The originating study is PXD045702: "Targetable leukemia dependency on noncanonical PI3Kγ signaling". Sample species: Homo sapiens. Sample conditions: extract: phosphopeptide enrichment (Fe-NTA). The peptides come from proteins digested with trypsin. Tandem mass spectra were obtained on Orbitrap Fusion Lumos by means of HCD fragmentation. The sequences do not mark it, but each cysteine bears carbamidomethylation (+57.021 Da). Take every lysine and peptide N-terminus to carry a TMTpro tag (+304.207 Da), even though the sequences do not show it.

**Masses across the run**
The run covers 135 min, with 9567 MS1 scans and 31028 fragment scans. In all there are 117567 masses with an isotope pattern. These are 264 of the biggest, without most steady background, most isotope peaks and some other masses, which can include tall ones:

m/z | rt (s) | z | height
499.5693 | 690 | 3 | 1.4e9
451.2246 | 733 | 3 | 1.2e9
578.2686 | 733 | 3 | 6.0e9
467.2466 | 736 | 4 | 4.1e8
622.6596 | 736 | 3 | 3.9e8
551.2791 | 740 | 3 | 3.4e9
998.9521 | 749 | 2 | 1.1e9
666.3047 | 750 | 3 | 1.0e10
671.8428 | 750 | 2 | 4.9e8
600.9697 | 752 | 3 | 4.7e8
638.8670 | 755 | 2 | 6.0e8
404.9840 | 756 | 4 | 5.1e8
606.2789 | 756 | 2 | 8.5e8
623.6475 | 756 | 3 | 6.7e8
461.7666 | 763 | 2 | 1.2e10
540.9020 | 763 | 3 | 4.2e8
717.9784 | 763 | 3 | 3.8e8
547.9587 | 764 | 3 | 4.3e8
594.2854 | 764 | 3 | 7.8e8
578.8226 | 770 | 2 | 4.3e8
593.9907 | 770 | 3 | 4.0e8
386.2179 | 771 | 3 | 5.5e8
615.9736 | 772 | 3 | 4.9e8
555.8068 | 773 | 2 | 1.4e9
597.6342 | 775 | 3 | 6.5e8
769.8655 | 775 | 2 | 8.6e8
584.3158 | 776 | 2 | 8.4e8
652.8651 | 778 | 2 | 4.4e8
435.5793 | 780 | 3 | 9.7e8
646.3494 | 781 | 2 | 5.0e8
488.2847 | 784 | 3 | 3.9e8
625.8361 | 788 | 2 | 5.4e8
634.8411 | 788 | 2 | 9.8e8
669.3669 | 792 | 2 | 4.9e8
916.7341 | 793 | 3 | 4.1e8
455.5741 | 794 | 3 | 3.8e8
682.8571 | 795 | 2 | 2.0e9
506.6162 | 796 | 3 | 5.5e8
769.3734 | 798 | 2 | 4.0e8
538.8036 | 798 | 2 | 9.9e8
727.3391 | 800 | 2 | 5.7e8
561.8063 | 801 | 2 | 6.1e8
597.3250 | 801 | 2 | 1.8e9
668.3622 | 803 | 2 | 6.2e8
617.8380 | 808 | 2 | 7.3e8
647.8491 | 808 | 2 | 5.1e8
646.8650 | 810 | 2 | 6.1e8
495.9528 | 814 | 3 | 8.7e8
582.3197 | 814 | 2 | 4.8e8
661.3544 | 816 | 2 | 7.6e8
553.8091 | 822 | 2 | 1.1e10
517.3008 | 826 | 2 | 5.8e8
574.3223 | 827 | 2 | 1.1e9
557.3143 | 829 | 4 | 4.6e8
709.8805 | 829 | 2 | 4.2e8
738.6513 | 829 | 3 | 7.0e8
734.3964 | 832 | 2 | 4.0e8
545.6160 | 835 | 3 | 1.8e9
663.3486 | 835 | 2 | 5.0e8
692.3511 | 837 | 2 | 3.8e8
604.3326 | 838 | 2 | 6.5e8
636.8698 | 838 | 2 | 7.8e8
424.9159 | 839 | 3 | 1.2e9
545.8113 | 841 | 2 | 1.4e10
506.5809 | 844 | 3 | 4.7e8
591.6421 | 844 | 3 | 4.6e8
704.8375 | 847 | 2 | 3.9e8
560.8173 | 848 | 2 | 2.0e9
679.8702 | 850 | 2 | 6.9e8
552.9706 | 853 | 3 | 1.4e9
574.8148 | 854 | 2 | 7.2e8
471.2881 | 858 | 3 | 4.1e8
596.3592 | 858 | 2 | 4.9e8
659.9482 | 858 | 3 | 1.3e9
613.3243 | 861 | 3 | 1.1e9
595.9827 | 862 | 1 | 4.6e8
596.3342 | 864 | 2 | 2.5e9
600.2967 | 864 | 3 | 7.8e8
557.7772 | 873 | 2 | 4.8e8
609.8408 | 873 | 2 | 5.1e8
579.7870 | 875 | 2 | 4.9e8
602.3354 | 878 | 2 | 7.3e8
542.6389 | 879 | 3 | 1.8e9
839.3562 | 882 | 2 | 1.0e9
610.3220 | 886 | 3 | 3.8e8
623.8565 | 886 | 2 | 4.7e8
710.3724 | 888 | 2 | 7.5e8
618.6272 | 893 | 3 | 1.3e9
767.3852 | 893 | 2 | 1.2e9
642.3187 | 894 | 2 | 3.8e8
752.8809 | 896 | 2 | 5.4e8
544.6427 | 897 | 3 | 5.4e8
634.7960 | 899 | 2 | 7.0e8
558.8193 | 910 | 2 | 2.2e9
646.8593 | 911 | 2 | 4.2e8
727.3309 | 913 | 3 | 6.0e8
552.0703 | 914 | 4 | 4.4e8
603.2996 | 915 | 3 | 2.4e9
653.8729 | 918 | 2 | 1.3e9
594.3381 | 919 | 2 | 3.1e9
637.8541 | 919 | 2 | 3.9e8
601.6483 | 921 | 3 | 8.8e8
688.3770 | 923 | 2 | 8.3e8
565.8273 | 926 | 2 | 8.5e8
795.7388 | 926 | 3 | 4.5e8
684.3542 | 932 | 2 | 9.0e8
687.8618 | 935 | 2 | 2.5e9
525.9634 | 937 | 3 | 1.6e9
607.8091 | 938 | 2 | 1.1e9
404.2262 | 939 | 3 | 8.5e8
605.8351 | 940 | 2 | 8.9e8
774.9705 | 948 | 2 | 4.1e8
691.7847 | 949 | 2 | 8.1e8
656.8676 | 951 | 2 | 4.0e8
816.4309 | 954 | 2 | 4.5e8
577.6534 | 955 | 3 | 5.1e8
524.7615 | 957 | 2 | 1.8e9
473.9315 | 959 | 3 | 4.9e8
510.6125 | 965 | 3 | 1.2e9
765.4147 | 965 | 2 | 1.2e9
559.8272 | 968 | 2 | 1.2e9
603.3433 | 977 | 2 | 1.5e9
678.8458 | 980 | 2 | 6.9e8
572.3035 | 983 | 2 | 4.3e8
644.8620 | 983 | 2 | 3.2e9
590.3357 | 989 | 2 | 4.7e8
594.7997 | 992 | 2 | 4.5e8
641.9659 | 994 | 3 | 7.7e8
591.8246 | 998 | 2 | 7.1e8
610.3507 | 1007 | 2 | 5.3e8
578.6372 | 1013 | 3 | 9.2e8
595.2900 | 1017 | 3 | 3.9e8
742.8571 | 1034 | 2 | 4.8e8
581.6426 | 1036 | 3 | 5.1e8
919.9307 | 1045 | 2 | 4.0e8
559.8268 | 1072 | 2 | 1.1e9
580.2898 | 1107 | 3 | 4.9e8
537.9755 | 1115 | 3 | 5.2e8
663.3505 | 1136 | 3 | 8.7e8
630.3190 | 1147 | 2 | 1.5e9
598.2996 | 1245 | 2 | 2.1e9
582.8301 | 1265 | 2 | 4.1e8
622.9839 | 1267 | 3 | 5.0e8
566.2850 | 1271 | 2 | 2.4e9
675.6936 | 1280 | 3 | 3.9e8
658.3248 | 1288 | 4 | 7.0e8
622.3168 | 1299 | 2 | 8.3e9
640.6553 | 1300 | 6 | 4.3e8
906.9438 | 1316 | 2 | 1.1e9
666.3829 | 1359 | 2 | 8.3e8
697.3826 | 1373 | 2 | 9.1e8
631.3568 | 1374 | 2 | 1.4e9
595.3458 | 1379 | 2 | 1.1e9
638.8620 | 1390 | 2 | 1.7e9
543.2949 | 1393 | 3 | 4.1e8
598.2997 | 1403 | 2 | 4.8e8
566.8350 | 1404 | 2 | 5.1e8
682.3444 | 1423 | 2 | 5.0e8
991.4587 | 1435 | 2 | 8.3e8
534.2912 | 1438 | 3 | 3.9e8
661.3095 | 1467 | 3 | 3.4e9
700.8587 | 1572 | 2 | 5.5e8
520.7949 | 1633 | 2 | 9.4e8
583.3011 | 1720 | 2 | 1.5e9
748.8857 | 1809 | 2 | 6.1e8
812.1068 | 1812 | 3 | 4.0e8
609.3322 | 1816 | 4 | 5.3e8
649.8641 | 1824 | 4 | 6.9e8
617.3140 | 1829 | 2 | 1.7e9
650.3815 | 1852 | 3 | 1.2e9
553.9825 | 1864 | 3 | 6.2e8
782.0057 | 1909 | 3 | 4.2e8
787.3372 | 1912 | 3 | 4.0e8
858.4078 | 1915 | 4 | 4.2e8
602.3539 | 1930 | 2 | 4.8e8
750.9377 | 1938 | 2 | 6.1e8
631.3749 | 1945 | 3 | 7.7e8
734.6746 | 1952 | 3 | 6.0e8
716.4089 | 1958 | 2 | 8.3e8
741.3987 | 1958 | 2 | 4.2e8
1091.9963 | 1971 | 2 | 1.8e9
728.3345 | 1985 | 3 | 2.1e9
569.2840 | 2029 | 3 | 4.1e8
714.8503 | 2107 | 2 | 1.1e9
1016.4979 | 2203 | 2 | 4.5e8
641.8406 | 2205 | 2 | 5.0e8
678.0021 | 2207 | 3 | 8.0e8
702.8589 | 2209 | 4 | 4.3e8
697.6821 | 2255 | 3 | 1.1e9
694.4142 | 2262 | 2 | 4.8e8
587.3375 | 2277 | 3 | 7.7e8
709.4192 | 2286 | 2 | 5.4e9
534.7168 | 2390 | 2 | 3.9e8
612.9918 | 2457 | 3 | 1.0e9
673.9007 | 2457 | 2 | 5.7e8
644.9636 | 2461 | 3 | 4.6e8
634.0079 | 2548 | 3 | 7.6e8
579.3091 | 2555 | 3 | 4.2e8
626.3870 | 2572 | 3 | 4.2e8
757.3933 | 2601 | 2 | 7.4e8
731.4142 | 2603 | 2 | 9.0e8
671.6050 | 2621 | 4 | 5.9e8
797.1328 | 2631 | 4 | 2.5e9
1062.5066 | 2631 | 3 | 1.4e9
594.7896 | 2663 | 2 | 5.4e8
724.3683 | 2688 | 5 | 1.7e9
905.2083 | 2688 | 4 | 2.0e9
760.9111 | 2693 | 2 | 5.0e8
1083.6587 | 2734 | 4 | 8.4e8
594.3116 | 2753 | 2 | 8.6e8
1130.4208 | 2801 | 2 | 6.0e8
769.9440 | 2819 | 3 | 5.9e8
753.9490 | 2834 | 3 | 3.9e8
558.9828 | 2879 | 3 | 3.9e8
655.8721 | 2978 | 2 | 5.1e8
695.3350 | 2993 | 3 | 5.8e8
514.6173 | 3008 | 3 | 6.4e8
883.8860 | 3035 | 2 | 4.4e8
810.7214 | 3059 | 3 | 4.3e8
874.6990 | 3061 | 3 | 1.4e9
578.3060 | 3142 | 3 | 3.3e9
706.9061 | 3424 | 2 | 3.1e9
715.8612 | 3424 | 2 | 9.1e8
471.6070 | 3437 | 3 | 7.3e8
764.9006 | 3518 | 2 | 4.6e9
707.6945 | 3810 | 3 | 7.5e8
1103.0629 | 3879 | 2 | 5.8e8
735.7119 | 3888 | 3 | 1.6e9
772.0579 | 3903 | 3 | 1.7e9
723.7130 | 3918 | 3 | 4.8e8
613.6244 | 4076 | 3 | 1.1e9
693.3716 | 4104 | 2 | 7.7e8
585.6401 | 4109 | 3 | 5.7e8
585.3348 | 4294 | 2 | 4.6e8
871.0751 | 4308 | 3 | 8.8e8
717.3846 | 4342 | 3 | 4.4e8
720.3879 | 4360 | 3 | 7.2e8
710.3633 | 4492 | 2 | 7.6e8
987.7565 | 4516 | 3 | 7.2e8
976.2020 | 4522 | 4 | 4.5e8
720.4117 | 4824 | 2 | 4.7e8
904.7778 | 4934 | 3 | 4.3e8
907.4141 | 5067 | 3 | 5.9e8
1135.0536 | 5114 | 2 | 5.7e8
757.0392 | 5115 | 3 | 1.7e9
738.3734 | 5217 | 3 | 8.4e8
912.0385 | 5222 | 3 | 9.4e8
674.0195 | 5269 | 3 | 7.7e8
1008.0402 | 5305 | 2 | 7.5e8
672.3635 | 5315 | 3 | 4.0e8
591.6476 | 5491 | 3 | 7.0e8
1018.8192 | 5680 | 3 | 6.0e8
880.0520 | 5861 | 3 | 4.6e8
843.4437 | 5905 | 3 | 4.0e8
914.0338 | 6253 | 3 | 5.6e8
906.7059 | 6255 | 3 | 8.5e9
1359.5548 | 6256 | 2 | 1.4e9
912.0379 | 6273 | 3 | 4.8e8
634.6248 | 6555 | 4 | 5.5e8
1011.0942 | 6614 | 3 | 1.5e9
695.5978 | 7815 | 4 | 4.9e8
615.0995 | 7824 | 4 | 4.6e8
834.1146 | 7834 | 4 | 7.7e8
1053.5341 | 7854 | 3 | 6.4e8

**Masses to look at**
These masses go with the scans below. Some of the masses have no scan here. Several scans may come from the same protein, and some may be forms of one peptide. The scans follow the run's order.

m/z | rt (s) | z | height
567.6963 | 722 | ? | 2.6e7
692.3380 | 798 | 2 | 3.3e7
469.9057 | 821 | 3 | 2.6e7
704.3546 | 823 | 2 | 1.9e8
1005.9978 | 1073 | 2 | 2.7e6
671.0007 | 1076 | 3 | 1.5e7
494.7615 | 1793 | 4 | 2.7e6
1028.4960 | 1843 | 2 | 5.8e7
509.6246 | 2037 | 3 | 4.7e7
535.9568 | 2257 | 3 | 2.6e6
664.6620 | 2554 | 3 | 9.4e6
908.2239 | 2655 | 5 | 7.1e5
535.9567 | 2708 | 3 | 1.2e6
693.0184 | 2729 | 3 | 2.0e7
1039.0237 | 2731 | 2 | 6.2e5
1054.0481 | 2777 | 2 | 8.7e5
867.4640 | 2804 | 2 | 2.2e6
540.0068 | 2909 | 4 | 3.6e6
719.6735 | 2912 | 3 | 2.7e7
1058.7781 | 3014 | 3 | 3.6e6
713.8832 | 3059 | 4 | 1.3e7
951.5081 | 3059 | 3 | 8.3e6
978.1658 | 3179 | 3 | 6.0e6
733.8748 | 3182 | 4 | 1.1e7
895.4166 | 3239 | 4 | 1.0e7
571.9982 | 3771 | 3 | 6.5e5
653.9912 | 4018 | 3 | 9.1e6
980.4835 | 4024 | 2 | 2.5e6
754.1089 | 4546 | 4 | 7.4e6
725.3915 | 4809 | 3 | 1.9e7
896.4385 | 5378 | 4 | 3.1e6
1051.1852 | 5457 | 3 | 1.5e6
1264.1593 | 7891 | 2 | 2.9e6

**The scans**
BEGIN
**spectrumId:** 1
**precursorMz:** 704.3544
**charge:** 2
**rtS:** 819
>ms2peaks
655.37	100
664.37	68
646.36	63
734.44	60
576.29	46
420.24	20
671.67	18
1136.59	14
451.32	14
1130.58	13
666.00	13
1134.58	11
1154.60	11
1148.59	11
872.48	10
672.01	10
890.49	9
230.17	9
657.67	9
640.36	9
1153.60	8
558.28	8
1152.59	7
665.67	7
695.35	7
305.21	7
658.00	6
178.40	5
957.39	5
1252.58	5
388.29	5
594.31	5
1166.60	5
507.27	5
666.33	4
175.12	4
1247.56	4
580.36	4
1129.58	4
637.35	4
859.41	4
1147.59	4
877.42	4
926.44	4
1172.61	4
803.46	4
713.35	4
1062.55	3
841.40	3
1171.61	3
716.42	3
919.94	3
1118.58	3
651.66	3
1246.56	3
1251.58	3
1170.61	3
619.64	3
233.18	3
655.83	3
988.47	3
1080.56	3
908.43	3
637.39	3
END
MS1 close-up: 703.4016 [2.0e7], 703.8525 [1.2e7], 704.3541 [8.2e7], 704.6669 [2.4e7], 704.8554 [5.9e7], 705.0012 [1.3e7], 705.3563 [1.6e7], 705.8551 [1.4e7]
Best hit: DSS[+79.9663]PGEK
ID confidence: 99%
Peak annotations: precursor-H3PO4++ at 655.37, y4 at 734.44, b3-H3PO4 at 576.29, b1 at 420.24, y1 at 451.32, y6-H3PO4 at 890.49, precursor-H2O++ at 695.35, intact tag at 305.21, b6 at 957.39, b2 at 507.27, y2 at 580.36, b6-H3PO4 at 859.41, y5-H3PO4 at 803.46, y4-H2O at 716.42, y6 at 988.47, y3 at 637.39

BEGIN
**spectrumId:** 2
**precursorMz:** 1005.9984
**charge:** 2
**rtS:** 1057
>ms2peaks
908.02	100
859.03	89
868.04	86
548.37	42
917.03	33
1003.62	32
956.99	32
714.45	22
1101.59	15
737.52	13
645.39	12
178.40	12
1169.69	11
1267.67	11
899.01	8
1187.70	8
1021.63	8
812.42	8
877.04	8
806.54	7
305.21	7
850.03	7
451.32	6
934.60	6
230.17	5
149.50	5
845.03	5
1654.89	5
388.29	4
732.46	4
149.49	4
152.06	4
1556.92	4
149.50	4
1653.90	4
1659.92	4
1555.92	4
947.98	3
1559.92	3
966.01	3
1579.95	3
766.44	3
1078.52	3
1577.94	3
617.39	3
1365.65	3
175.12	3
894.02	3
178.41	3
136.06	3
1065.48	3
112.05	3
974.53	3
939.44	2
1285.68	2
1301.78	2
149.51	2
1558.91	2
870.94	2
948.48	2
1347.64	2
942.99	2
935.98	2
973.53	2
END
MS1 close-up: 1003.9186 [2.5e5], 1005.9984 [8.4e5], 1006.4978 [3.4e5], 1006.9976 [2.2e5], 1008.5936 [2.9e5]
Best hit: KS[+79.9663]QS[+79.9663]PS[+79.9663]PK
ID confidence: 98%
Peak annotations: y2 at 548.37, precursor-H3PO4++ at 956.99, y4-H3PO4 at 714.45, b4-H3PO4 at 1101.59, b1 at 737.52, y4 at 812.42, b2-H3PO4 at 806.54, intact tag at 305.21, y1 at 451.32, b3-H3PO4 at 934.60, y3-H3PO4 at 617.39, b6-H3PO4 at 1365.65

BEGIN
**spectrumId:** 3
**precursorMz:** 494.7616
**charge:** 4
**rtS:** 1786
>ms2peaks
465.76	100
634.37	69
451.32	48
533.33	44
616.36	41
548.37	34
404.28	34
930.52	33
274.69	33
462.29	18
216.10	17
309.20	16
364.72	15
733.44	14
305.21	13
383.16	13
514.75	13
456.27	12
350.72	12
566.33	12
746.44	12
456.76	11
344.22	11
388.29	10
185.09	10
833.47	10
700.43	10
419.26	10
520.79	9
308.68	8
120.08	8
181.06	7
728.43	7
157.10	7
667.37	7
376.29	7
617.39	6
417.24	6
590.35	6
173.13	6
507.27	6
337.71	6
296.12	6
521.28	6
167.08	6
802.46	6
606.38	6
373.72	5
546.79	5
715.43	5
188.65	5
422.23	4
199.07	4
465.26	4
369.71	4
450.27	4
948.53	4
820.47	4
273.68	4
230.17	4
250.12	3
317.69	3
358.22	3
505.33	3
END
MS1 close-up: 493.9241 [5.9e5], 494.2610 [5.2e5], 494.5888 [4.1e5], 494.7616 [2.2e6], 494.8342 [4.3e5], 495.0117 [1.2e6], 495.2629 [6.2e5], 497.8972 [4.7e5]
Best hit: VETVSQPSES[+79.9663]PK
ID confidence: 99%
Peak annotations: y6-H3PO4++ at 465.76, b3 at 634.37, y1 at 451.32, b2 at 533.33, b3-H2O at 616.36, y2 at 548.37, b1 at 404.28, b6-H2O at 930.52, y2++ at 274.69, int SQ at 216.10, y3-H3PO4++ at 309.20, b4 at 733.44, intact tag at 305.21, y6++ at 514.75, y4-H3PO4 at 746.44, int PS at 185.09, y5-H3PO4 at 833.47, int PS-CO at 157.10, a1 at 376.29, y3-H3PO4 at 617.39, y5-H3PO4++ at 417.24, int PS-H2O at 167.08, b5-H2O at 802.46, a3 at 606.38, y4-H3PO4++ at 373.72, b4-H2O at 715.43, b6 at 948.53, b5 at 820.47, a2 at 505.33

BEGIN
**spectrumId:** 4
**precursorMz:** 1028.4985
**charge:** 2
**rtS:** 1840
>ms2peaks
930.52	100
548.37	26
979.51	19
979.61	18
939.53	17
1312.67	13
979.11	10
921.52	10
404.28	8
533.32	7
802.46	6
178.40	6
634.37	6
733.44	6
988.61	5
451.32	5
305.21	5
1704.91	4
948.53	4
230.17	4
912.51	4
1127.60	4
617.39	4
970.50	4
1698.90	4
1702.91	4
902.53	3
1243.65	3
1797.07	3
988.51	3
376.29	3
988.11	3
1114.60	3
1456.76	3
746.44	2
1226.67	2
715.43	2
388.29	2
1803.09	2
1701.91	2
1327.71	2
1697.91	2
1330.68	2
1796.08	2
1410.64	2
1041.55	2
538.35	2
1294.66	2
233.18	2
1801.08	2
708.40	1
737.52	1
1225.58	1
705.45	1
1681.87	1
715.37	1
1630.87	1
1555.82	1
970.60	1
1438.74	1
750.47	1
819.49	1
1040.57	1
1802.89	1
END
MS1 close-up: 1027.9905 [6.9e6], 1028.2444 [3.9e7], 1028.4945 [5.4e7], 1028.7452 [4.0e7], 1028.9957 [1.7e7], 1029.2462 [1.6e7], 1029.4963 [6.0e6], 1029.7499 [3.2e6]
Against scan 3, the neutral mass is about 79.97 Da heavier. Shared peaks include scan 3's b1, b2, b3, b4, b6, y1 and y2.
Best hit: VETVSQPS[+79.9663]ES[+79.9663]PK
ID confidence: 95%
Peak annotations: b6-H2O at 930.52, y2 at 548.37, precursor-H3PO4++ at 979.51, b1 at 404.28, b2 at 533.32, b5-H2O at 802.46, b3 at 634.37, b4 at 733.44, y1 at 451.32, intact tag at 305.21, b6 at 948.53, y3-H3PO4 at 617.39, b9-H3PO4 at 1243.65, a1 at 376.29, b8-H3PO4 at 1114.60, y4-H3PO4 at 746.44, b4-H2O at 715.43, b10-H3PO4 at 1410.64, y8-H3PO4 at 1225.58, a4 at 705.45, y3 at 715.37

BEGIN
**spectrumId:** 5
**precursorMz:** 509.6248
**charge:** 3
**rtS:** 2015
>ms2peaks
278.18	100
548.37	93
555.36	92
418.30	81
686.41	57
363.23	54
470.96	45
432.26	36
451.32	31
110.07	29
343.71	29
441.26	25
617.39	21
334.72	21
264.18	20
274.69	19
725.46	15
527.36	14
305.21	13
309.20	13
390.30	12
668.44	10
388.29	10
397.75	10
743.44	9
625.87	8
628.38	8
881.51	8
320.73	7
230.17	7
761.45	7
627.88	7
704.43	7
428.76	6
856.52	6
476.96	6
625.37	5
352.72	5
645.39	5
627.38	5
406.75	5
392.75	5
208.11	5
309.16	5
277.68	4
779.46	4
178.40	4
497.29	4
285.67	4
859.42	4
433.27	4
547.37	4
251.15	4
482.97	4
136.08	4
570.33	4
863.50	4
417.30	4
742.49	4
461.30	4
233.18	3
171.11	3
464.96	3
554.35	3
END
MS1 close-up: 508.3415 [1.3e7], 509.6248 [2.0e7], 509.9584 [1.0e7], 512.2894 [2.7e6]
Best hit: IHLGSS[+79.9663]PK
ID confidence: 99%
Peak annotations: b2++ at 278.18, y2 at 548.37, b2 at 555.36, b1 at 418.30, b4++ at 363.23, y1 at 451.32, immonium H at 110.07, b6-H3PO4++ at 441.26, y3-H3PO4 at 617.39, b3++ at 334.72, y2++ at 274.69, b4 at 725.46, a2 at 527.36, intact tag at 305.21, y3-H3PO4++ at 309.20, a1 at 390.30, b3 at 668.44, b5-H2O++ at 397.75, b6-H3PO4 at 881.51, y5-H3PO4 at 761.45, y4-H3PO4 at 704.43, precursor-H3PO4+++ at 476.96, y4-H3PO4++ at 352.72, b5++ at 406.75, y5 at 859.42, int HL at 251.15, int LG at 171.11

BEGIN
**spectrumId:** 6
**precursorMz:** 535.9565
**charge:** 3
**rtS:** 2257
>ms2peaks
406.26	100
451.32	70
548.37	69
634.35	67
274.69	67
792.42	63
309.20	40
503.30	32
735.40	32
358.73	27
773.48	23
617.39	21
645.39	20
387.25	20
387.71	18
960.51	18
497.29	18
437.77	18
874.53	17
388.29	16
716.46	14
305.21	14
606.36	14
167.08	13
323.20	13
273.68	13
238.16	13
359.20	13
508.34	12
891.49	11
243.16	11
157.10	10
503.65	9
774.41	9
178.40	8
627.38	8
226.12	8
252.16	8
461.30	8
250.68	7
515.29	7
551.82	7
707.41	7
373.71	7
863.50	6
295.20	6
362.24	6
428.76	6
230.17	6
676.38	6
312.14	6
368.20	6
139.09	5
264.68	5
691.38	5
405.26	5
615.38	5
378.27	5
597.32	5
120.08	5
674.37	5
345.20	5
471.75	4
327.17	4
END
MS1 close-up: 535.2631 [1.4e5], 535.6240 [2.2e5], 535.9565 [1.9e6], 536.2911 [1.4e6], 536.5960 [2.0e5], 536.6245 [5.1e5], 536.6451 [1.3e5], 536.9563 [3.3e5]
Best hit: QSQSRS[+79.9663]PK
ID confidence: 20%
Other possibilities: MLGSPTS[+79.9663]PK (confidence 10%)
Another sequence also explains some of the peaks.
Peak annotations (top candidate): y1 at 451.32, y2 at 548.37, y2++ at 274.69, y3-H3PO4++ at 309.20, precursor-H3PO4+++ at 503.30, b4 at 735.40, y3-H3PO4 at 617.39, b6-H3PO4 at 960.51, intact tag at 305.21, b5 at 891.49, a5 at 863.50

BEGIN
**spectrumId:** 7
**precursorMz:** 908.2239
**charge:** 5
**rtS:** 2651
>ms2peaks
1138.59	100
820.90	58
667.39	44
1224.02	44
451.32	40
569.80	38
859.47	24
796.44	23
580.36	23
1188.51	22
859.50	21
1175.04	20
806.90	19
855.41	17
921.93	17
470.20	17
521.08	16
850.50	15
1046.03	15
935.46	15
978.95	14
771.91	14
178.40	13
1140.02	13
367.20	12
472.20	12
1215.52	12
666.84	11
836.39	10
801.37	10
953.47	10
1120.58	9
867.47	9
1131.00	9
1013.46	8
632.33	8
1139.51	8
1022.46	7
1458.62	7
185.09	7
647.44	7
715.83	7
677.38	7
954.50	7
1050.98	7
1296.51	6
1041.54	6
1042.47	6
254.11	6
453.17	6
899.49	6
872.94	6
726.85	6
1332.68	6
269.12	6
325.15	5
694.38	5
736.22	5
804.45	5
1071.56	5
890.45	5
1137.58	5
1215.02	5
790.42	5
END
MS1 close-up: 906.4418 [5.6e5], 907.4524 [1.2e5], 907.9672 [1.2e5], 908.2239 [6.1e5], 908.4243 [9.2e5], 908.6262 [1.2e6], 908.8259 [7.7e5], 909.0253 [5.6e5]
Best hit: AETASQSQRS[+79.9663]PISDNSGCDAPGNSNPSLSVPSSAESEK
ID confidence: 60%
Other possibilities: AETAS[+79.9663]QSQRSPISDNSGCDAPGNSNPSLSVPSSAESEK (confidence 30%); AETASQS[+79.9663]QRSPISDNSGCDAPGNSNPSLSVPSSAESEK (confidence 5%)
The peaks do not settle the modification site.
Peak annotations (top candidate): y8 at 1138.59, b12++ at 820.90, y3 at 667.39, b20++ at 1224.02, y1 at 451.32, y8++ at 569.80, y4 at 796.44, y2 at 580.36, b19++ at 1188.51, b20-H3PO4++ at 1175.04, b13-H2O++ at 855.41, b14++ at 921.93, int PGNSN at 470.20, y18++ at 1046.03, b15++ at 978.95, b12-H3PO4++ at 771.91, b19-H3PO4++ M+1 at 1140.02, int PSSAE at 472.20, b20-NH3++ at 1215.52, b10-H3PO4++ at 666.84, y8-H2O at 1120.58, y5 at 867.47, b18++ at 1131.00, b16-H2O++ at 1013.46, b9++ at 632.33, b19-H3PO4++ at 1139.51, b16++ at 1022.46, b25++ at 1458.62, int PS at 185.09, b10++ at 715.83, b4 at 677.38, y6 at 954.50, b17++ at 1050.98, y7 at 1041.54, b17-NH3++ at 1042.47, b14-H3PO4++ at 872.94, b10-H3PO4 at 1332.68, int PGN at 269.12, b20-H2O++ at 1215.02

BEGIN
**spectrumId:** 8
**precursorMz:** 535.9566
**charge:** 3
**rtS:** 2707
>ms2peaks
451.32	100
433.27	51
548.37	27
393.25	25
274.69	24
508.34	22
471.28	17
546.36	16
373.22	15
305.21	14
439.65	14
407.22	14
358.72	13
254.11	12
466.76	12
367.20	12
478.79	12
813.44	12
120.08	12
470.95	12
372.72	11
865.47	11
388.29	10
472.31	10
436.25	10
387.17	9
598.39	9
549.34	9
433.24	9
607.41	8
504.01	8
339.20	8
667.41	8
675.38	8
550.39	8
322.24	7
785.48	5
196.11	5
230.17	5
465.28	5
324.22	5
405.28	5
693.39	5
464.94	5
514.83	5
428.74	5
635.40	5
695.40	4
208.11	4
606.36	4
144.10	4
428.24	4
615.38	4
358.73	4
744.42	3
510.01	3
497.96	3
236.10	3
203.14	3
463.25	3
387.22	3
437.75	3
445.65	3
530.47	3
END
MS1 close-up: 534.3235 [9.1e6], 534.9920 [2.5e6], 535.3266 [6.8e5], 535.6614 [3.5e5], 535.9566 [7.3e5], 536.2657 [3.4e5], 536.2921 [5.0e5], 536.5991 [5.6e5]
Best hit: MLGSPT[+79.9663]SPK
ID confidence: 85%
Peak annotations: y1 at 451.32, y2 at 548.37, y2++ at 274.69, intact tag at 305.21, b1 at 436.25, b2 at 549.34, b4-H2O at 675.38, b4 at 693.39, y3 at 635.40, b3 at 606.36

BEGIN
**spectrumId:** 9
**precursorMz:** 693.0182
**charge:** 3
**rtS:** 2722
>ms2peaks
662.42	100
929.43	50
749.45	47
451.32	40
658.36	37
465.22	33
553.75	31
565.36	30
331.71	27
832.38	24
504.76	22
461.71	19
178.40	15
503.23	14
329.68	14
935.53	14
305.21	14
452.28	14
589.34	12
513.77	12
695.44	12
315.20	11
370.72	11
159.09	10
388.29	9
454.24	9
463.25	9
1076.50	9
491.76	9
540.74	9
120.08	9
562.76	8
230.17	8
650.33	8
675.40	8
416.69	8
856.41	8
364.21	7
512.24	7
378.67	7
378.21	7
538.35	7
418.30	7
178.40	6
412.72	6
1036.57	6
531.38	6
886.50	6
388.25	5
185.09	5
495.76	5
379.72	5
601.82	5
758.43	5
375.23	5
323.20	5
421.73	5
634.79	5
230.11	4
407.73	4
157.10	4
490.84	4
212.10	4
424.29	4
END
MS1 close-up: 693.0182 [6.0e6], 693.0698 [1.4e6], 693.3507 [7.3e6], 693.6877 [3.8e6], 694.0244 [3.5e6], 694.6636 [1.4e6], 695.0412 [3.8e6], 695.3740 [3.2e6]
Best hit: FHS[+79.9663]PSTTWSPNK
ID confidence: 99%
Peak annotations: y3 at 662.42, y4 at 749.45, y1 at 451.32, b3-H3PO4 at 658.36, y2 at 565.36, y3++ at 331.71, b5-H2O++ at 461.71, b3-H3PO4++ at 329.68, y5 at 935.53, intact tag at 305.21, b1 at 452.28, b2 at 589.34, immonium W at 159.09, immonium F at 120.08, b7-H2O++ at 562.76, b6-H2O++ at 512.24, b3++ at 378.67, b4-H3PO4++ at 378.21, y6 at 1036.57, int PS at 185.09, y4++ at 375.23, y3-NH3++ at 323.20, b5-H3PO4++ at 421.73, int PS-CO at 157.10, int PN at 212.10, a1 at 424.29

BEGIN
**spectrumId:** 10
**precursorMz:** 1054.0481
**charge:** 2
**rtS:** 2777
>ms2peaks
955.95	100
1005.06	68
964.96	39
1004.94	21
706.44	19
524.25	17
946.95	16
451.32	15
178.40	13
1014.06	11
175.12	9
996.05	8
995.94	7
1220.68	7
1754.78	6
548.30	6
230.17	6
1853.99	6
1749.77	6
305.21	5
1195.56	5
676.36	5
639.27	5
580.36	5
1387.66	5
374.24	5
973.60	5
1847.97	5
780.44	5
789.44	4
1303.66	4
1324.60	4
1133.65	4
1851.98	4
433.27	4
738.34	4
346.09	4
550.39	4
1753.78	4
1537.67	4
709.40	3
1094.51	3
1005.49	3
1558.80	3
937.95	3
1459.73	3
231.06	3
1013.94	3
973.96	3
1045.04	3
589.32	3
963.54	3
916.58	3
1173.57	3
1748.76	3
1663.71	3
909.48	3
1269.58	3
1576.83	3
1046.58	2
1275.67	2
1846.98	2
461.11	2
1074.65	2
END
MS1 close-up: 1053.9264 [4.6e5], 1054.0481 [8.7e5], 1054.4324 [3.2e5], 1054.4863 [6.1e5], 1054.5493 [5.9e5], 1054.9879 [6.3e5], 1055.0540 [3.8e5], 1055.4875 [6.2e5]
Best hit: QDQISGLS[+79.9663]QSEVK
ID confidence: 70%
Other possibilities: QDQISGLSQS[+79.9663]EVK (confidence 30%)
The peaks do not settle the modification site.
Peak annotations (top candidate): precursor-H3PO4++ at 1005.06, y1 at 451.32, y9-H3PO4 at 1220.68, b2 at 548.30, intact tag at 305.21, b8-H2O at 1195.56, b3 at 676.36, b4 at 789.44, b9-NH3 at 1324.60, y8-H3PO4 at 1133.65, b1 at 433.27, y2 at 550.39, b12-H3PO4 at 1558.80, b11-H3PO4 at 1459.73, precursor-H2O++ at 1045.04, y6-H3PO4 at 963.54, b7 at 1046.58

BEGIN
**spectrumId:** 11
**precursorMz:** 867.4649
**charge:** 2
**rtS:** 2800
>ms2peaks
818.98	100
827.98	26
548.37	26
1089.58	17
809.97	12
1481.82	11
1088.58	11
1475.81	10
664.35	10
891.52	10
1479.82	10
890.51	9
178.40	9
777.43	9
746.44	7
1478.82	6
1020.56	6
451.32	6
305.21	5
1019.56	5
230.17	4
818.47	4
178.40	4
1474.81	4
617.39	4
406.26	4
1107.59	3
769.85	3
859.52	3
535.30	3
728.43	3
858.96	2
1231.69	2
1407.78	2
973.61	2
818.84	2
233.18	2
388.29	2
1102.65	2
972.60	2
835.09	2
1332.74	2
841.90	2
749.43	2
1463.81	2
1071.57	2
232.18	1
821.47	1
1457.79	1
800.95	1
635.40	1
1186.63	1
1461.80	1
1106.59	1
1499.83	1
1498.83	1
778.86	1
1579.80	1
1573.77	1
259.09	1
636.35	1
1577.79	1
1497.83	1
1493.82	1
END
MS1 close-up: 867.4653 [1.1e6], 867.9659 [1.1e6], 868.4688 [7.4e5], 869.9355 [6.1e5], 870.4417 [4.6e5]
Best hit: TEELIES[+79.9663]PK
ID confidence: 99%
Peak annotations: y2 at 548.37, b7-H3PO4 at 1088.58, b3 at 664.35, b5 M+1 at 891.52, b5 at 890.51, b4 at 777.43, y4-H3PO4 at 746.44, b6 M+1 at 1020.56, y1 at 451.32, intact tag at 305.21, b6 at 1019.56, precursor-H3PO4++ at 818.47, y3-H3PO4 at 617.39, b1 at 406.26, y5-H3PO4 at 859.52, b2 at 535.30, y6-H3PO4 at 972.60, a4 at 749.43, a3 at 636.35

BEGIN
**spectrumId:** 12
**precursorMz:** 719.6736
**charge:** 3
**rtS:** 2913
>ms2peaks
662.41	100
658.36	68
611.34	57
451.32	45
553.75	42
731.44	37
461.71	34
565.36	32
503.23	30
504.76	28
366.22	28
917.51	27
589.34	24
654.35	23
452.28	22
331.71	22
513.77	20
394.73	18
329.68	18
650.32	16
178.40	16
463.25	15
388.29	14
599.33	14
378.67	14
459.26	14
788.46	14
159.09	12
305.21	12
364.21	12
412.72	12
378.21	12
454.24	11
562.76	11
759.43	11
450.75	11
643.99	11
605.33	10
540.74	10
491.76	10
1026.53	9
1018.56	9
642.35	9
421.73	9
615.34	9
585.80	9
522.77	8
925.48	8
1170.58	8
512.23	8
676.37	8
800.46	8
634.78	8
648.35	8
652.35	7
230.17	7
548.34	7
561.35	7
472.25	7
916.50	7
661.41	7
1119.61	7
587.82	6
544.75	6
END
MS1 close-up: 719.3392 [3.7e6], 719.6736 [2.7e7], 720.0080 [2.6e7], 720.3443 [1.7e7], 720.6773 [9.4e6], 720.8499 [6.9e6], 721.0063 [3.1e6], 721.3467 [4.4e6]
Relative to scan 9, the neutral mass is about 79.97 Da heavier. The peaks in common include that scan's b1, b2, b3++, y1, y2, y3 and y3++.
Best hit: FHS[+79.9663]PSTTWS[+79.9663]PNK
ID confidence: 99%
Peak annotations: y3 at 662.41, b3-H3PO4 at 658.36, y1 at 451.32, y4-H3PO4 at 731.44, b5-H2O++ at 461.71, y2 at 565.36, y4-H3PO4++ at 366.22, y5-H3PO4 at 917.51, b2 at 589.34, b1 at 452.28, y3++ at 331.71, b3-H3PO4++ at 329.68, b3++ at 378.67, y5-H3PO4++ at 459.26, immonium W at 159.09, intact tag at 305.21, b4-H3PO4++ at 378.21, b7-H2O++ at 562.76, y6-H3PO4 at 1018.56, b5-H3PO4++ at 421.73, b7-H3PO4++ at 522.77, b6-H2O++ at 512.23, y9-H3PO4++ at 652.35, y2-NH3 at 548.34, a2 at 561.35, b6-H3PO4++ at 472.25, y7-H3PO4 at 1119.61

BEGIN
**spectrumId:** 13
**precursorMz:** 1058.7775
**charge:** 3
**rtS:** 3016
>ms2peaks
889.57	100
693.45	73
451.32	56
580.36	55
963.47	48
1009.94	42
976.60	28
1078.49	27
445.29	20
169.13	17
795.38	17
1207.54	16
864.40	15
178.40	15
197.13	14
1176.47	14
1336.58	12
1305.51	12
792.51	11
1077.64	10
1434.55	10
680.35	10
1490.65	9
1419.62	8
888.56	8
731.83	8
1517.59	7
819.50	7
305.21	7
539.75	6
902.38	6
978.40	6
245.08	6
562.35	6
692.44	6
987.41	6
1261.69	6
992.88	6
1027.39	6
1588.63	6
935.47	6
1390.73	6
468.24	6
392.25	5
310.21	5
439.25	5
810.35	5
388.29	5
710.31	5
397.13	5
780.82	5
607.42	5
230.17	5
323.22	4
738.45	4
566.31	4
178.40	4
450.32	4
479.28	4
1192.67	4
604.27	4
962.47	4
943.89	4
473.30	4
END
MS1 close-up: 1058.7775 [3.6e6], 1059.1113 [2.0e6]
Best hit: SSSNDS[+79.9663]VDEET[+79.9663]AES[+79.9663]DTSPVLEK
ID confidence: 99%
Peak annotations: y5 at 889.57, y3 at 693.45, y1 at 451.32, y2 at 580.36, b7-H3PO4 at 963.47, y6 at 976.60, b8-H3PO4 at 1078.49, y5++ at 445.29, int PV-CO at 169.13, b5 at 795.38, b9-H3PO4 at 1207.54, b6-H3PO4 at 864.40, int PV at 197.13, b8 at 1176.47, b10-H3PO4 at 1336.58, b9 at 1305.51, y4 at 792.51, y7 at 1077.64, b10 at 1434.55, b4 at 680.35, b11-H3PO4 at 1517.59, intact tag at 305.21, int DE at 245.08, y2-H2O at 562.35, y9-H3PO4 at 1261.69, b12-H3PO4 at 1588.63, y10-H3PO4 at 1390.73, b1 at 392.25, int PVL at 310.21, int PVLE at 439.25, b3 at 566.31, b2 at 479.28, y8 at 1192.67

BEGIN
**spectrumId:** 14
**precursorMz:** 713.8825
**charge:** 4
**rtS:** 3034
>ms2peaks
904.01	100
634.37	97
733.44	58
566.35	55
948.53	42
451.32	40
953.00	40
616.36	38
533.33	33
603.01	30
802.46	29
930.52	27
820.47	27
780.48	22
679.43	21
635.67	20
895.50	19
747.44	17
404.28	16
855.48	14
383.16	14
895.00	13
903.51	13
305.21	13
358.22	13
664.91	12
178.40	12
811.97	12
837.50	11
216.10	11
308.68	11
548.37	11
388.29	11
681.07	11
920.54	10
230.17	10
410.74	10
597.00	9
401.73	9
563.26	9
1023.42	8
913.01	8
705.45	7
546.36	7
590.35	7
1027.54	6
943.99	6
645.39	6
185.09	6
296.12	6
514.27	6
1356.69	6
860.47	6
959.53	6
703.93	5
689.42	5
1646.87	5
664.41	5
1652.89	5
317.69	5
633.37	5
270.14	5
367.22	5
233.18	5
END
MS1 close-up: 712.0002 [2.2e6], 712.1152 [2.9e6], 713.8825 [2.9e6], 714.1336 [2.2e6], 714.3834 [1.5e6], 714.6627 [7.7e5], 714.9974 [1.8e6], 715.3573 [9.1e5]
Relative to scan 4, the neutral mass is about 796.52 Da heavier. Recurring here: scan 4's b1, b2, b3, b4, b6 and y1.
Best hit: VETVSQPSES[+79.9663]PKDTIDK
ID confidence: 99%
Peak annotations: y11-H3PO4++ at 904.01, b3 at 634.37, b4 at 733.44, y2 at 566.35, b6 at 948.53, y1 at 451.32, y11++ at 953.00, b3-H2O at 616.36, b2 at 533.33, b5-H2O at 802.46, b6-H2O at 930.52, b5 at 820.47, y4 at 780.48, y3 at 679.43, y11+++ at 635.67, y5 at 895.50, y8-H3PO4++ at 747.44, b1 at 404.28, y10-H3PO4++ at 855.48, intact tag at 305.21, y9-H3PO4++ at 811.97, int SQ at 216.10, a6 at 920.54, a4 at 705.45, y11-H2O++ at 943.99, int PKD at 645.39, int PS at 185.09, y7-H2O++ at 703.93, y6++ at 664.41

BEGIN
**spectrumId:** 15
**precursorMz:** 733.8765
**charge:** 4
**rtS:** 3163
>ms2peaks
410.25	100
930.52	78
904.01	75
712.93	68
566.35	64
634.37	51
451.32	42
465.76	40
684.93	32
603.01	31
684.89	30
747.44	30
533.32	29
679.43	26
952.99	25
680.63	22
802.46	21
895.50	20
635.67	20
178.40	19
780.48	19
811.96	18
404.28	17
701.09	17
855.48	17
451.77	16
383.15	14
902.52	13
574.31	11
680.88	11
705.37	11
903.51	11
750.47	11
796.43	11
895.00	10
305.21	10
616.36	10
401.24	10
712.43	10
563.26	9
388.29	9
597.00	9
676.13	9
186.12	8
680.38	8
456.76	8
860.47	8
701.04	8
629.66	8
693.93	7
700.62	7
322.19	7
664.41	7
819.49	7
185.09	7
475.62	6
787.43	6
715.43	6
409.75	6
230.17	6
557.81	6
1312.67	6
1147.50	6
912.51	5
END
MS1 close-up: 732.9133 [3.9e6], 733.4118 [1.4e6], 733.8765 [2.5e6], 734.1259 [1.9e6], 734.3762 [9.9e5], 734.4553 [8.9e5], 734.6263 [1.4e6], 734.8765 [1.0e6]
Against scan 14, the neutral mass is about 79.98 Da heavier. The peaks in common include scan 14's y1, y2, y3, y4, y5, y6++, y11++ and y11+++.
Best hit: VETVS[+79.9663]QPSES[+79.9663]PKDTIDK
ID confidence: 98%
Peak annotations: b6-H3PO4 at 930.52, y11-H3PO4++ at 904.01, y7++ at 712.93, y2 at 566.35, b3 at 634.37, y1 at 451.32, y8-H3PO4++ at 747.44, b2 at 533.32, y3 at 679.43, y11++ at 952.99, b5-H3PO4 at 802.46, y5 at 895.50, y11+++ at 635.67, y4 at 780.48, y9-H3PO4++ at 811.96, b1 at 404.28, y10-H3PO4++ at 855.48, y8++ at 796.43, intact tag at 305.21, b3-H2O at 616.36, y6++ at 664.41, int PS at 185.09, y7+++ at 475.62, y8-H2O++ at 787.43, b4-H2O at 715.43

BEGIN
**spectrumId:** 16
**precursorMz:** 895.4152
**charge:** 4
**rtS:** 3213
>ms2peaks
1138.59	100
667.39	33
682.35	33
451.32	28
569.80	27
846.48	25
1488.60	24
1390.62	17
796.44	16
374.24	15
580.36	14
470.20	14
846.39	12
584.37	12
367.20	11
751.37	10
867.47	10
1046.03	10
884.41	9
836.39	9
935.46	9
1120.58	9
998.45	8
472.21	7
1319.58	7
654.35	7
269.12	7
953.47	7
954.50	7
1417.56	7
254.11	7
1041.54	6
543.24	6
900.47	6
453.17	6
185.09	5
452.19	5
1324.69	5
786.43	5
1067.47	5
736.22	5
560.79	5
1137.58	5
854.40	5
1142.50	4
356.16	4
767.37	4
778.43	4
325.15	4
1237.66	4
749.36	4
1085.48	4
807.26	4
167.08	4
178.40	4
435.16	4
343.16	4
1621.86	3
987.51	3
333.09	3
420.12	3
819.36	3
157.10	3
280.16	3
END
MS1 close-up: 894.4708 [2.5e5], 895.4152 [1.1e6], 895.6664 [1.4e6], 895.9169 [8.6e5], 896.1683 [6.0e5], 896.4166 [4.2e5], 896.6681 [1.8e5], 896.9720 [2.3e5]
Best hit: S[+79.9663]PISDNSGCDAPGNSNPSLSVPSSAESEK
ID confidence: 99%
Peak annotations: y8 at 1138.59, y3 at 667.39, b3 at 682.35, y1 at 451.32, y8++ at 569.80, b11 at 1488.60, b11-H3PO4 at 1390.62, y4 at 796.44, y2 at 580.36, int PGNSN at 470.20, b3-H3PO4 at 584.37, b4-H2O at 751.37, y5 at 867.47, y18++ at 1046.03, b5 at 884.41, y8-H2O at 1120.58, b6 at 998.45, int PSSAE at 472.21, b10-H3PO4 at 1319.58, a3 at 654.35, int PGN at 269.12, y6 at 954.50, b10 at 1417.56, y7 at 1041.54, b6-H3PO4 at 900.47, int PS at 185.09, y10 at 1324.69, b5-H3PO4 at 786.43, b7-H2O at 1067.47, y8-H2O++ at 560.79, b8 at 1142.50, int PGNS at 356.16, y4-H2O at 778.43, y9 at 1237.66, b7 at 1085.48, int PS-H2O at 167.08, int PSSA at 343.16, y13 at 1621.86, b7-H3PO4 at 987.51, int GCD at 333.09, int SGCD at 420.12, int PS-CO at 157.10

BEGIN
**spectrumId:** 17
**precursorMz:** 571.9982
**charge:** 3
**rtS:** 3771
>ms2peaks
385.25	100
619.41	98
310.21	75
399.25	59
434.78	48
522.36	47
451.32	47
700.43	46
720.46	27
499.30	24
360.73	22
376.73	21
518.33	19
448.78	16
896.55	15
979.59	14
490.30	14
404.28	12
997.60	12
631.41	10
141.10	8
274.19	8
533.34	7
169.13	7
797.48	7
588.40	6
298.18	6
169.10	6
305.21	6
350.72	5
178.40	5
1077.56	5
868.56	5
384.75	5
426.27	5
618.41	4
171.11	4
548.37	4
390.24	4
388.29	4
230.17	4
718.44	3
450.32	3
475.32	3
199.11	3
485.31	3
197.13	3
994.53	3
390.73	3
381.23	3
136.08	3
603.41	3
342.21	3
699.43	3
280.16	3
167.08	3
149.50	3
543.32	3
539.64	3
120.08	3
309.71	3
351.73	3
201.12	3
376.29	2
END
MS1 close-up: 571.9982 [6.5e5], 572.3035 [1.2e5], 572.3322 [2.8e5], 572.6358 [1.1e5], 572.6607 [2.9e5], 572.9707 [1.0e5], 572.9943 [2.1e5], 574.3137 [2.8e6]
Best hit: VNLS[+79.9663]PVTPAK
ID confidence: 99%
Peak annotations: y3 at 619.41, y3++ at 310.21, y2 at 522.36, y1 at 451.32, b4-H3PO4 at 700.43, y4 at 720.46, y4++ at 360.73, b2 at 518.33, b6-H3PO4 at 896.55, b1 at 404.28, b7-H3PO4 at 997.60, b3 at 631.41, int PA-CO at 141.10, int PV-CO at 169.13, b5-H3PO4 at 797.48, int PVT at 298.18, int PA at 169.10, intact tag at 305.21, b7-H2O at 1077.56, int TP-CO at 171.11, int TP at 199.11, int PV at 197.13, b6 at 994.53, a3 at 603.41, int PVT-H2O at 280.16, y4-H2O++ at 351.73, int VT at 201.12, a1 at 376.29

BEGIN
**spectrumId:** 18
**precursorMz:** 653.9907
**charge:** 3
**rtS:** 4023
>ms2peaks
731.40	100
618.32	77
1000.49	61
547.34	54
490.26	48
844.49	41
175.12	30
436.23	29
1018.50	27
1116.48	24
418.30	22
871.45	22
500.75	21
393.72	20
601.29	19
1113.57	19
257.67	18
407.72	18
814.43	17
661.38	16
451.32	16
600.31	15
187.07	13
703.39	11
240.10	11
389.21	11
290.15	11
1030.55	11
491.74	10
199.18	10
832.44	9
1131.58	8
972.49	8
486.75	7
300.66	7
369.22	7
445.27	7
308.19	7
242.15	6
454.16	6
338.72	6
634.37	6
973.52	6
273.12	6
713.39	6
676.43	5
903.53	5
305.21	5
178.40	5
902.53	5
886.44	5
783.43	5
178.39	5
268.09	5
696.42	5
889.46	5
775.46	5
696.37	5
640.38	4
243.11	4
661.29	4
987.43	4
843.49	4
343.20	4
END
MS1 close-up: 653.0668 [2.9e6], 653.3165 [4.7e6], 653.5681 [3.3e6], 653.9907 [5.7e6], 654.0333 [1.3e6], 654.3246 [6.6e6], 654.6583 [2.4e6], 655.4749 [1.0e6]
Best hit: LESS[+79.9663]EGEIIQTVDR
ID confidence: 95%
Peak annotations: y6 at 731.40, y5 at 618.32, b2 at 547.34, y4 at 490.26, y7 at 844.49, y1 at 175.12, b7-H3PO4 at 1018.50, b7 at 1116.48, b1 at 418.30, y5-NH3 at 601.29, y5-H2O at 600.31, int EG at 187.07, b4-H3PO4 at 703.39, y3 at 389.21, y2 at 290.15, y9 at 1030.55, b5-H3PO4 at 832.44, b8-H3PO4 at 1131.58, y5-H2O++ at 300.66, int IQ at 242.15, b3 at 634.37, y8 at 973.52, y2-NH3 at 273.12, y6-H2O at 713.39, intact tag at 305.21, b6-H3PO4 at 889.46, b6 at 987.43, int IQT at 343.20

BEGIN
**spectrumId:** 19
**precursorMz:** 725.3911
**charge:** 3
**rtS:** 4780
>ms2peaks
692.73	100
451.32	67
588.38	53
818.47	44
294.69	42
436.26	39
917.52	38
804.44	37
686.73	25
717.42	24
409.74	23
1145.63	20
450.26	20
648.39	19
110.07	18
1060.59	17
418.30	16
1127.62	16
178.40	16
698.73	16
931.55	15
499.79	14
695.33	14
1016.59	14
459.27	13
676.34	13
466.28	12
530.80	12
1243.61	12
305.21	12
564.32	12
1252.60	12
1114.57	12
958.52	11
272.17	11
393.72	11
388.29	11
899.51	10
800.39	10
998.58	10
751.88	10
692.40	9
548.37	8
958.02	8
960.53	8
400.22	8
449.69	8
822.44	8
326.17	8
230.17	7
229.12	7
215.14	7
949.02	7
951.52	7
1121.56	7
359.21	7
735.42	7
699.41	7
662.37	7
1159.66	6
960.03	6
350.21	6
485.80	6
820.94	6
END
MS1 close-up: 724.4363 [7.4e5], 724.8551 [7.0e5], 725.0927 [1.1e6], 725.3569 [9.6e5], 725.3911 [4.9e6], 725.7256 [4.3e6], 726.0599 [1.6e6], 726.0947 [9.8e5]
Best hit: ITESS[+79.9663]LVEITEHK
ID confidence: 98%
Peak annotations: precursor-H3PO4+++ at 692.73, y1 at 451.32, y2 at 588.38, y4 at 818.47, y2++ at 294.69, b6-H3PO4 at 917.52, b5-H3PO4 at 804.44, y3 at 717.42, y4++ at 409.74, b8-H3PO4 at 1145.63, b3 at 648.39, immonium H at 110.07, y6 at 1060.59, b1 at 418.30, y5 at 931.55, b7-H3PO4 at 1016.59, y5++ at 466.28, y6++ at 530.80, b8 at 1243.61, intact tag at 305.21, b7 at 1114.57, int VE at 229.12, int IT at 215.14, y3++ at 359.21, b4 at 735.42, y3-H2O at 699.41, y7 at 1159.66, y3-H2O++ at 350.21

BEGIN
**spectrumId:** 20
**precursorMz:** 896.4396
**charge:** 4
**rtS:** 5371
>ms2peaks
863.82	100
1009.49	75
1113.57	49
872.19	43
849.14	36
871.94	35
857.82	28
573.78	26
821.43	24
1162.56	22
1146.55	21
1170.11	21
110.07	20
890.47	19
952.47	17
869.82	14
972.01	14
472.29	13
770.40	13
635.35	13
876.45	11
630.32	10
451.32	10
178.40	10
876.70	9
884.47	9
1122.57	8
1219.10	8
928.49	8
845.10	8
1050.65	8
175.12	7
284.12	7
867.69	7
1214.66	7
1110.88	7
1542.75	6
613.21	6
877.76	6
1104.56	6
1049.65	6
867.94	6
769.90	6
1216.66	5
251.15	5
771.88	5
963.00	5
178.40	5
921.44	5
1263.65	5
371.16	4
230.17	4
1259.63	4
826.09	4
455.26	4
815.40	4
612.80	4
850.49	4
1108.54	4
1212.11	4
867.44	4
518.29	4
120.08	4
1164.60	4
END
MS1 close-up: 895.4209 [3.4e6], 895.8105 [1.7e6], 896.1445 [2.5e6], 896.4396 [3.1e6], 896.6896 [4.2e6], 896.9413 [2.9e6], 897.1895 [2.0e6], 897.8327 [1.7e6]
Best hit: S[+79.9663]GSTESLNPRPQTTISPADLHGMWYPTVR
ID confidence: 35%
Other possibilities: SGS[+79.9663]TESLNPRPQTTISPADLHGMWYPTVR (confidence 25%); SGST[+79.9663]ESLNPRPQTTISPADLHGMWYPTVR (confidence 10%); SGSTES[+79.9663]LNPRPQTTISPADLHGMWYPTVR (confidence 10%)
The peaks do not settle the modification site.
Peak annotations (top candidate): y8 at 1009.49, b19-H3PO4++ at 1113.57, y9++ at 573.78, y6 at 821.43, b19++ at 1162.56, y9 at 1146.55, b20-H3PO4++ at 1170.11, immonium H at 110.07, y7 at 952.47, b16-H3PO4++ at 972.01, y4 at 472.29, y5 at 635.35, y10++ at 630.32, b20++ at 1219.10, b15-H3PO4++ at 928.49, y1 at 175.12, int PAD at 284.12, y13 at 1542.75, b22+++ at 877.76, int LH at 251.15, y13++ at 771.88, b23+++ at 921.44, int SPAD at 371.16, y10 at 1259.63, y4-NH3 at 455.26, y14++ at 815.40, y21++ at 1212.11, b3-H3PO4 at 518.29

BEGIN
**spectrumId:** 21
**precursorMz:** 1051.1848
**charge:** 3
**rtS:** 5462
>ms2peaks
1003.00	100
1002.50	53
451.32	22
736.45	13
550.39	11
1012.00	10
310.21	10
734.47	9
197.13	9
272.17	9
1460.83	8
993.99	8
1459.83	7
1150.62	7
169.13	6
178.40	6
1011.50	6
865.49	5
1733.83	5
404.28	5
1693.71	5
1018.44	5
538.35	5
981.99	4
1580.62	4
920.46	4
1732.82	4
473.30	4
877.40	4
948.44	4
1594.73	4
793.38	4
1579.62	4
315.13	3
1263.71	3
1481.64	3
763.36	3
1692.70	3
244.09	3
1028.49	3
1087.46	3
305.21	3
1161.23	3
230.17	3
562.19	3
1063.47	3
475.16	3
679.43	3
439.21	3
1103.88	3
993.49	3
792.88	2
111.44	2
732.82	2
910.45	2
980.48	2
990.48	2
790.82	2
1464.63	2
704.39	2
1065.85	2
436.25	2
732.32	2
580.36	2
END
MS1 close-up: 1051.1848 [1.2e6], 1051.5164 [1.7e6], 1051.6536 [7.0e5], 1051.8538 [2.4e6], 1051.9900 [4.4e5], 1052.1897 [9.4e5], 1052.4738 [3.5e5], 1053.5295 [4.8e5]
Best hit: VGSSS[+79.9663]SESCAQDLPVLVGEEGEVK
ID confidence: 35%
Other possibilities: VGSS[+79.9663]SSESCAQDLPVLVGEEGEVK (confidence 25%); VGSSSS[+79.9663]ESCAQDLPVLVGEEGEVK (confidence 20%); VGS[+79.9663]SSSESCAQDLPVLVGEEGEVK (confidence 15%)
The peaks do not settle the modification site.
Peak annotations (top candidate): y1 at 451.32, y4 at 736.45, y2 at 550.39, int LPV at 310.21, y11 M+1 at 1460.83, y11 at 1459.83, y8 at 1150.62, y5 at 865.49, b1 at 404.28, b13 M+1 at 1693.71, b7 at 1018.44, b12 M+1 at 1580.62, b7-H3PO4 at 920.46, b13-H3PO4 at 1594.73, b12 at 1579.62, int AQD at 315.13, y9 at 1263.71, b12-H3PO4 at 1481.64, b13 at 1692.70, b8-H2O at 1087.46, intact tag at 305.21, int CAQD at 475.16, y3 at 679.43, b5-H3PO4 at 704.39

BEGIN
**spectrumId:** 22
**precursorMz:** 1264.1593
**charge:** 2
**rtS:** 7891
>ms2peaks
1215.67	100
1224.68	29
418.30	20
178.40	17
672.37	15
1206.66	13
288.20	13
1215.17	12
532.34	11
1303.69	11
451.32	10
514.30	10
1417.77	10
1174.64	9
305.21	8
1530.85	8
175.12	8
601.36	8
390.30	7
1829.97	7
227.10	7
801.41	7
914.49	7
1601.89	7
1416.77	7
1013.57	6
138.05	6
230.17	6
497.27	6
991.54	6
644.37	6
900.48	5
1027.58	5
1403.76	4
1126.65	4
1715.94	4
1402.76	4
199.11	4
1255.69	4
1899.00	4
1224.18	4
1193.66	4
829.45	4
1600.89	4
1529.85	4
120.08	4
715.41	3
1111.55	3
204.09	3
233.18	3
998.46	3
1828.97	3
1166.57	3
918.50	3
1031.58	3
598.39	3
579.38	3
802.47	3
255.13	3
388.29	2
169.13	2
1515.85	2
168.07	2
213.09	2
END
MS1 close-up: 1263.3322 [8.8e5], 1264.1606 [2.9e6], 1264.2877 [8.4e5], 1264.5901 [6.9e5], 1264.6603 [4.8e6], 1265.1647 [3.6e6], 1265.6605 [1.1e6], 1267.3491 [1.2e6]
Best hit: LNS[+79.9663]NNALIEFLLEGTPEIR
ID confidence: 99%
Peak annotations: b1 at 418.30, y6 at 672.37, y2 at 288.20, precursor-H3PO4++ at 1215.17, b2 at 532.34, y11 at 1303.69, y4 at 514.30, y12 M+1 at 1417.77, y10 at 1174.64, intact tag at 305.21, y1 at 175.12, b3-H3PO4 at 601.36, a1 at 390.30, int PE at 227.10, y7 at 801.41, y8 at 914.49, y14 M+1 at 1601.89, y12 at 1416.77, b7-H3PO4 at 1013.57, y4-NH3 at 497.27, b6-H3PO4 at 900.48, y9 at 1027.58, b10-H3PO4 M+1 at 1403.76, b8-H3PO4 at 1126.65, b10-H3PO4 at 1402.76, int TP at 199.11, b9-H3PO4 at 1255.69, b5-H3PO4 at 829.45, y14 at 1600.89, y13 at 1529.85, immonium F at 120.08, b4-H3PO4 at 715.41, b7 at 1111.55, b6 at 998.46, y16 at 1828.97, b11-H3PO4 at 1515.85

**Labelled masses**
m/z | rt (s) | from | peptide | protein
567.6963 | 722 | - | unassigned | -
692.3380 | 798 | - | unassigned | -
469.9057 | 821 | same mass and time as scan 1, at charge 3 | DSS[+79.9663]PGEK | SCAF11
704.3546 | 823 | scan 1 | DSS[+79.9663]PGEK | SCAF11
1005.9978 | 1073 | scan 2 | KS[+79.9663]QS[+79.9663]PS[+79.9663]PK | SCAF11
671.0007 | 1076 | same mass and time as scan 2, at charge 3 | KS[+79.9663]QS[+79.9663]PS[+79.9663]PK | SCAF11
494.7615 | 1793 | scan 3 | VETVSQPSES[+79.9663]PK | SCAF11
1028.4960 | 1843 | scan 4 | VETVSQPS[+79.9663]ES[+79.9663]PK | SCAF11
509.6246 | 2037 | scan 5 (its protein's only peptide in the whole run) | IHLGSS[+79.9663]PK | DSN1 (rests on one peptide)
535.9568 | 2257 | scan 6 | QSQSRS[+79.9663]PK (only a guess) | SCAF11, if the peptide is right
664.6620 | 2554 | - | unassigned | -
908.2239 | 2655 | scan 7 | AETASQSQRS[+79.9663]PISDNSGCDAPGNSNPSLSVPSSAESEK (site uncertain) | SCAF11
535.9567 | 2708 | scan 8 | MLGSPT[+79.9663]SPK | -
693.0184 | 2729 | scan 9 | FHS[+79.9663]PSTTWSPNK | SCAF11
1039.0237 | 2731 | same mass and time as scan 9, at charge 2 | FHS[+79.9663]PSTTWSPNK | SCAF11
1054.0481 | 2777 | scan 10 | QDQISGLS[+79.9663]QSEVK (site uncertain) | SCAF11
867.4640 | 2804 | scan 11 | TEELIES[+79.9663]PK | SCAF11
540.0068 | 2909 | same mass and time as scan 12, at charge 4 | FHS[+79.9663]PSTTWS[+79.9663]PNK | SCAF11
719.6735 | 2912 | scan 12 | FHS[+79.9663]PSTTWS[+79.9663]PNK | SCAF11
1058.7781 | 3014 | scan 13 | SSSNDS[+79.9663]VDEET[+79.9663]AES[+79.9663]DTSPVLEK | SCAF11
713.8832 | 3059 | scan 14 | VETVSQPSES[+79.9663]PKDTIDK | SCAF11
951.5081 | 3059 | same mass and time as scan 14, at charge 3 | VETVSQPSES[+79.9663]PKDTIDK | SCAF11
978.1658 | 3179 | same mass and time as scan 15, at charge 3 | VETVS[+79.9663]QPSES[+79.9663]PKDTIDK | SCAF11
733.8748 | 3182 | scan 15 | VETVS[+79.9663]QPSES[+79.9663]PKDTIDK | SCAF11
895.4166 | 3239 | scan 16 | S[+79.9663]PISDNSGCDAPGNSNPSLSVPSSAESEK | SCAF11
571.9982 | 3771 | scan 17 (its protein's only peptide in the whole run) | VNLS[+79.9663]PVTPAK | CRACD (rests on one peptide)
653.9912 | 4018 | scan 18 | LESS[+79.9663]EGEIIQTVDR | SCAF11
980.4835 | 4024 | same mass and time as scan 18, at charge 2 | LESS[+79.9663]EGEIIQTVDR | SCAF11
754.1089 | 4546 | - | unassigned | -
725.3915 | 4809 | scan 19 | ITESS[+79.9663]LVEITEHK | SCAF11
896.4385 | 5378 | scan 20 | S[+79.9663]GSTESLNPRPQTTISPADLHGMWYPTVR (site uncertain) | COG3
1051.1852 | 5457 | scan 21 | VGSSS[+79.9663]SESCAQDLPVLVGEEGEVK (site uncertain) | SCAF11
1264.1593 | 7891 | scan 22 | LNS[+79.9663]NNALIEFLLEGTPEIR | COG3

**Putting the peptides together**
- Scans 1, 2, 3, 4, 7, 9, 10, 11, 12, 13, 14, 15, 16, 18, 19 and 21: 13 peptides of Protein SCAF11 (SCAF11, Q99590). These scans cover residues 329-366, 400-421, 470-493, 526-538, 584-596, 602-624, 767-783, 794-805, 829-836 and 900-906 of its 1463 residues. Scan 6 may belong here too.
- Scans 20 and 22: 2 peptides of Conserved oligomeric Golgi complex subunit 3 (COG3, Q96JB2). These scans cover residues 531-559 and 661-679 of its 828 residues.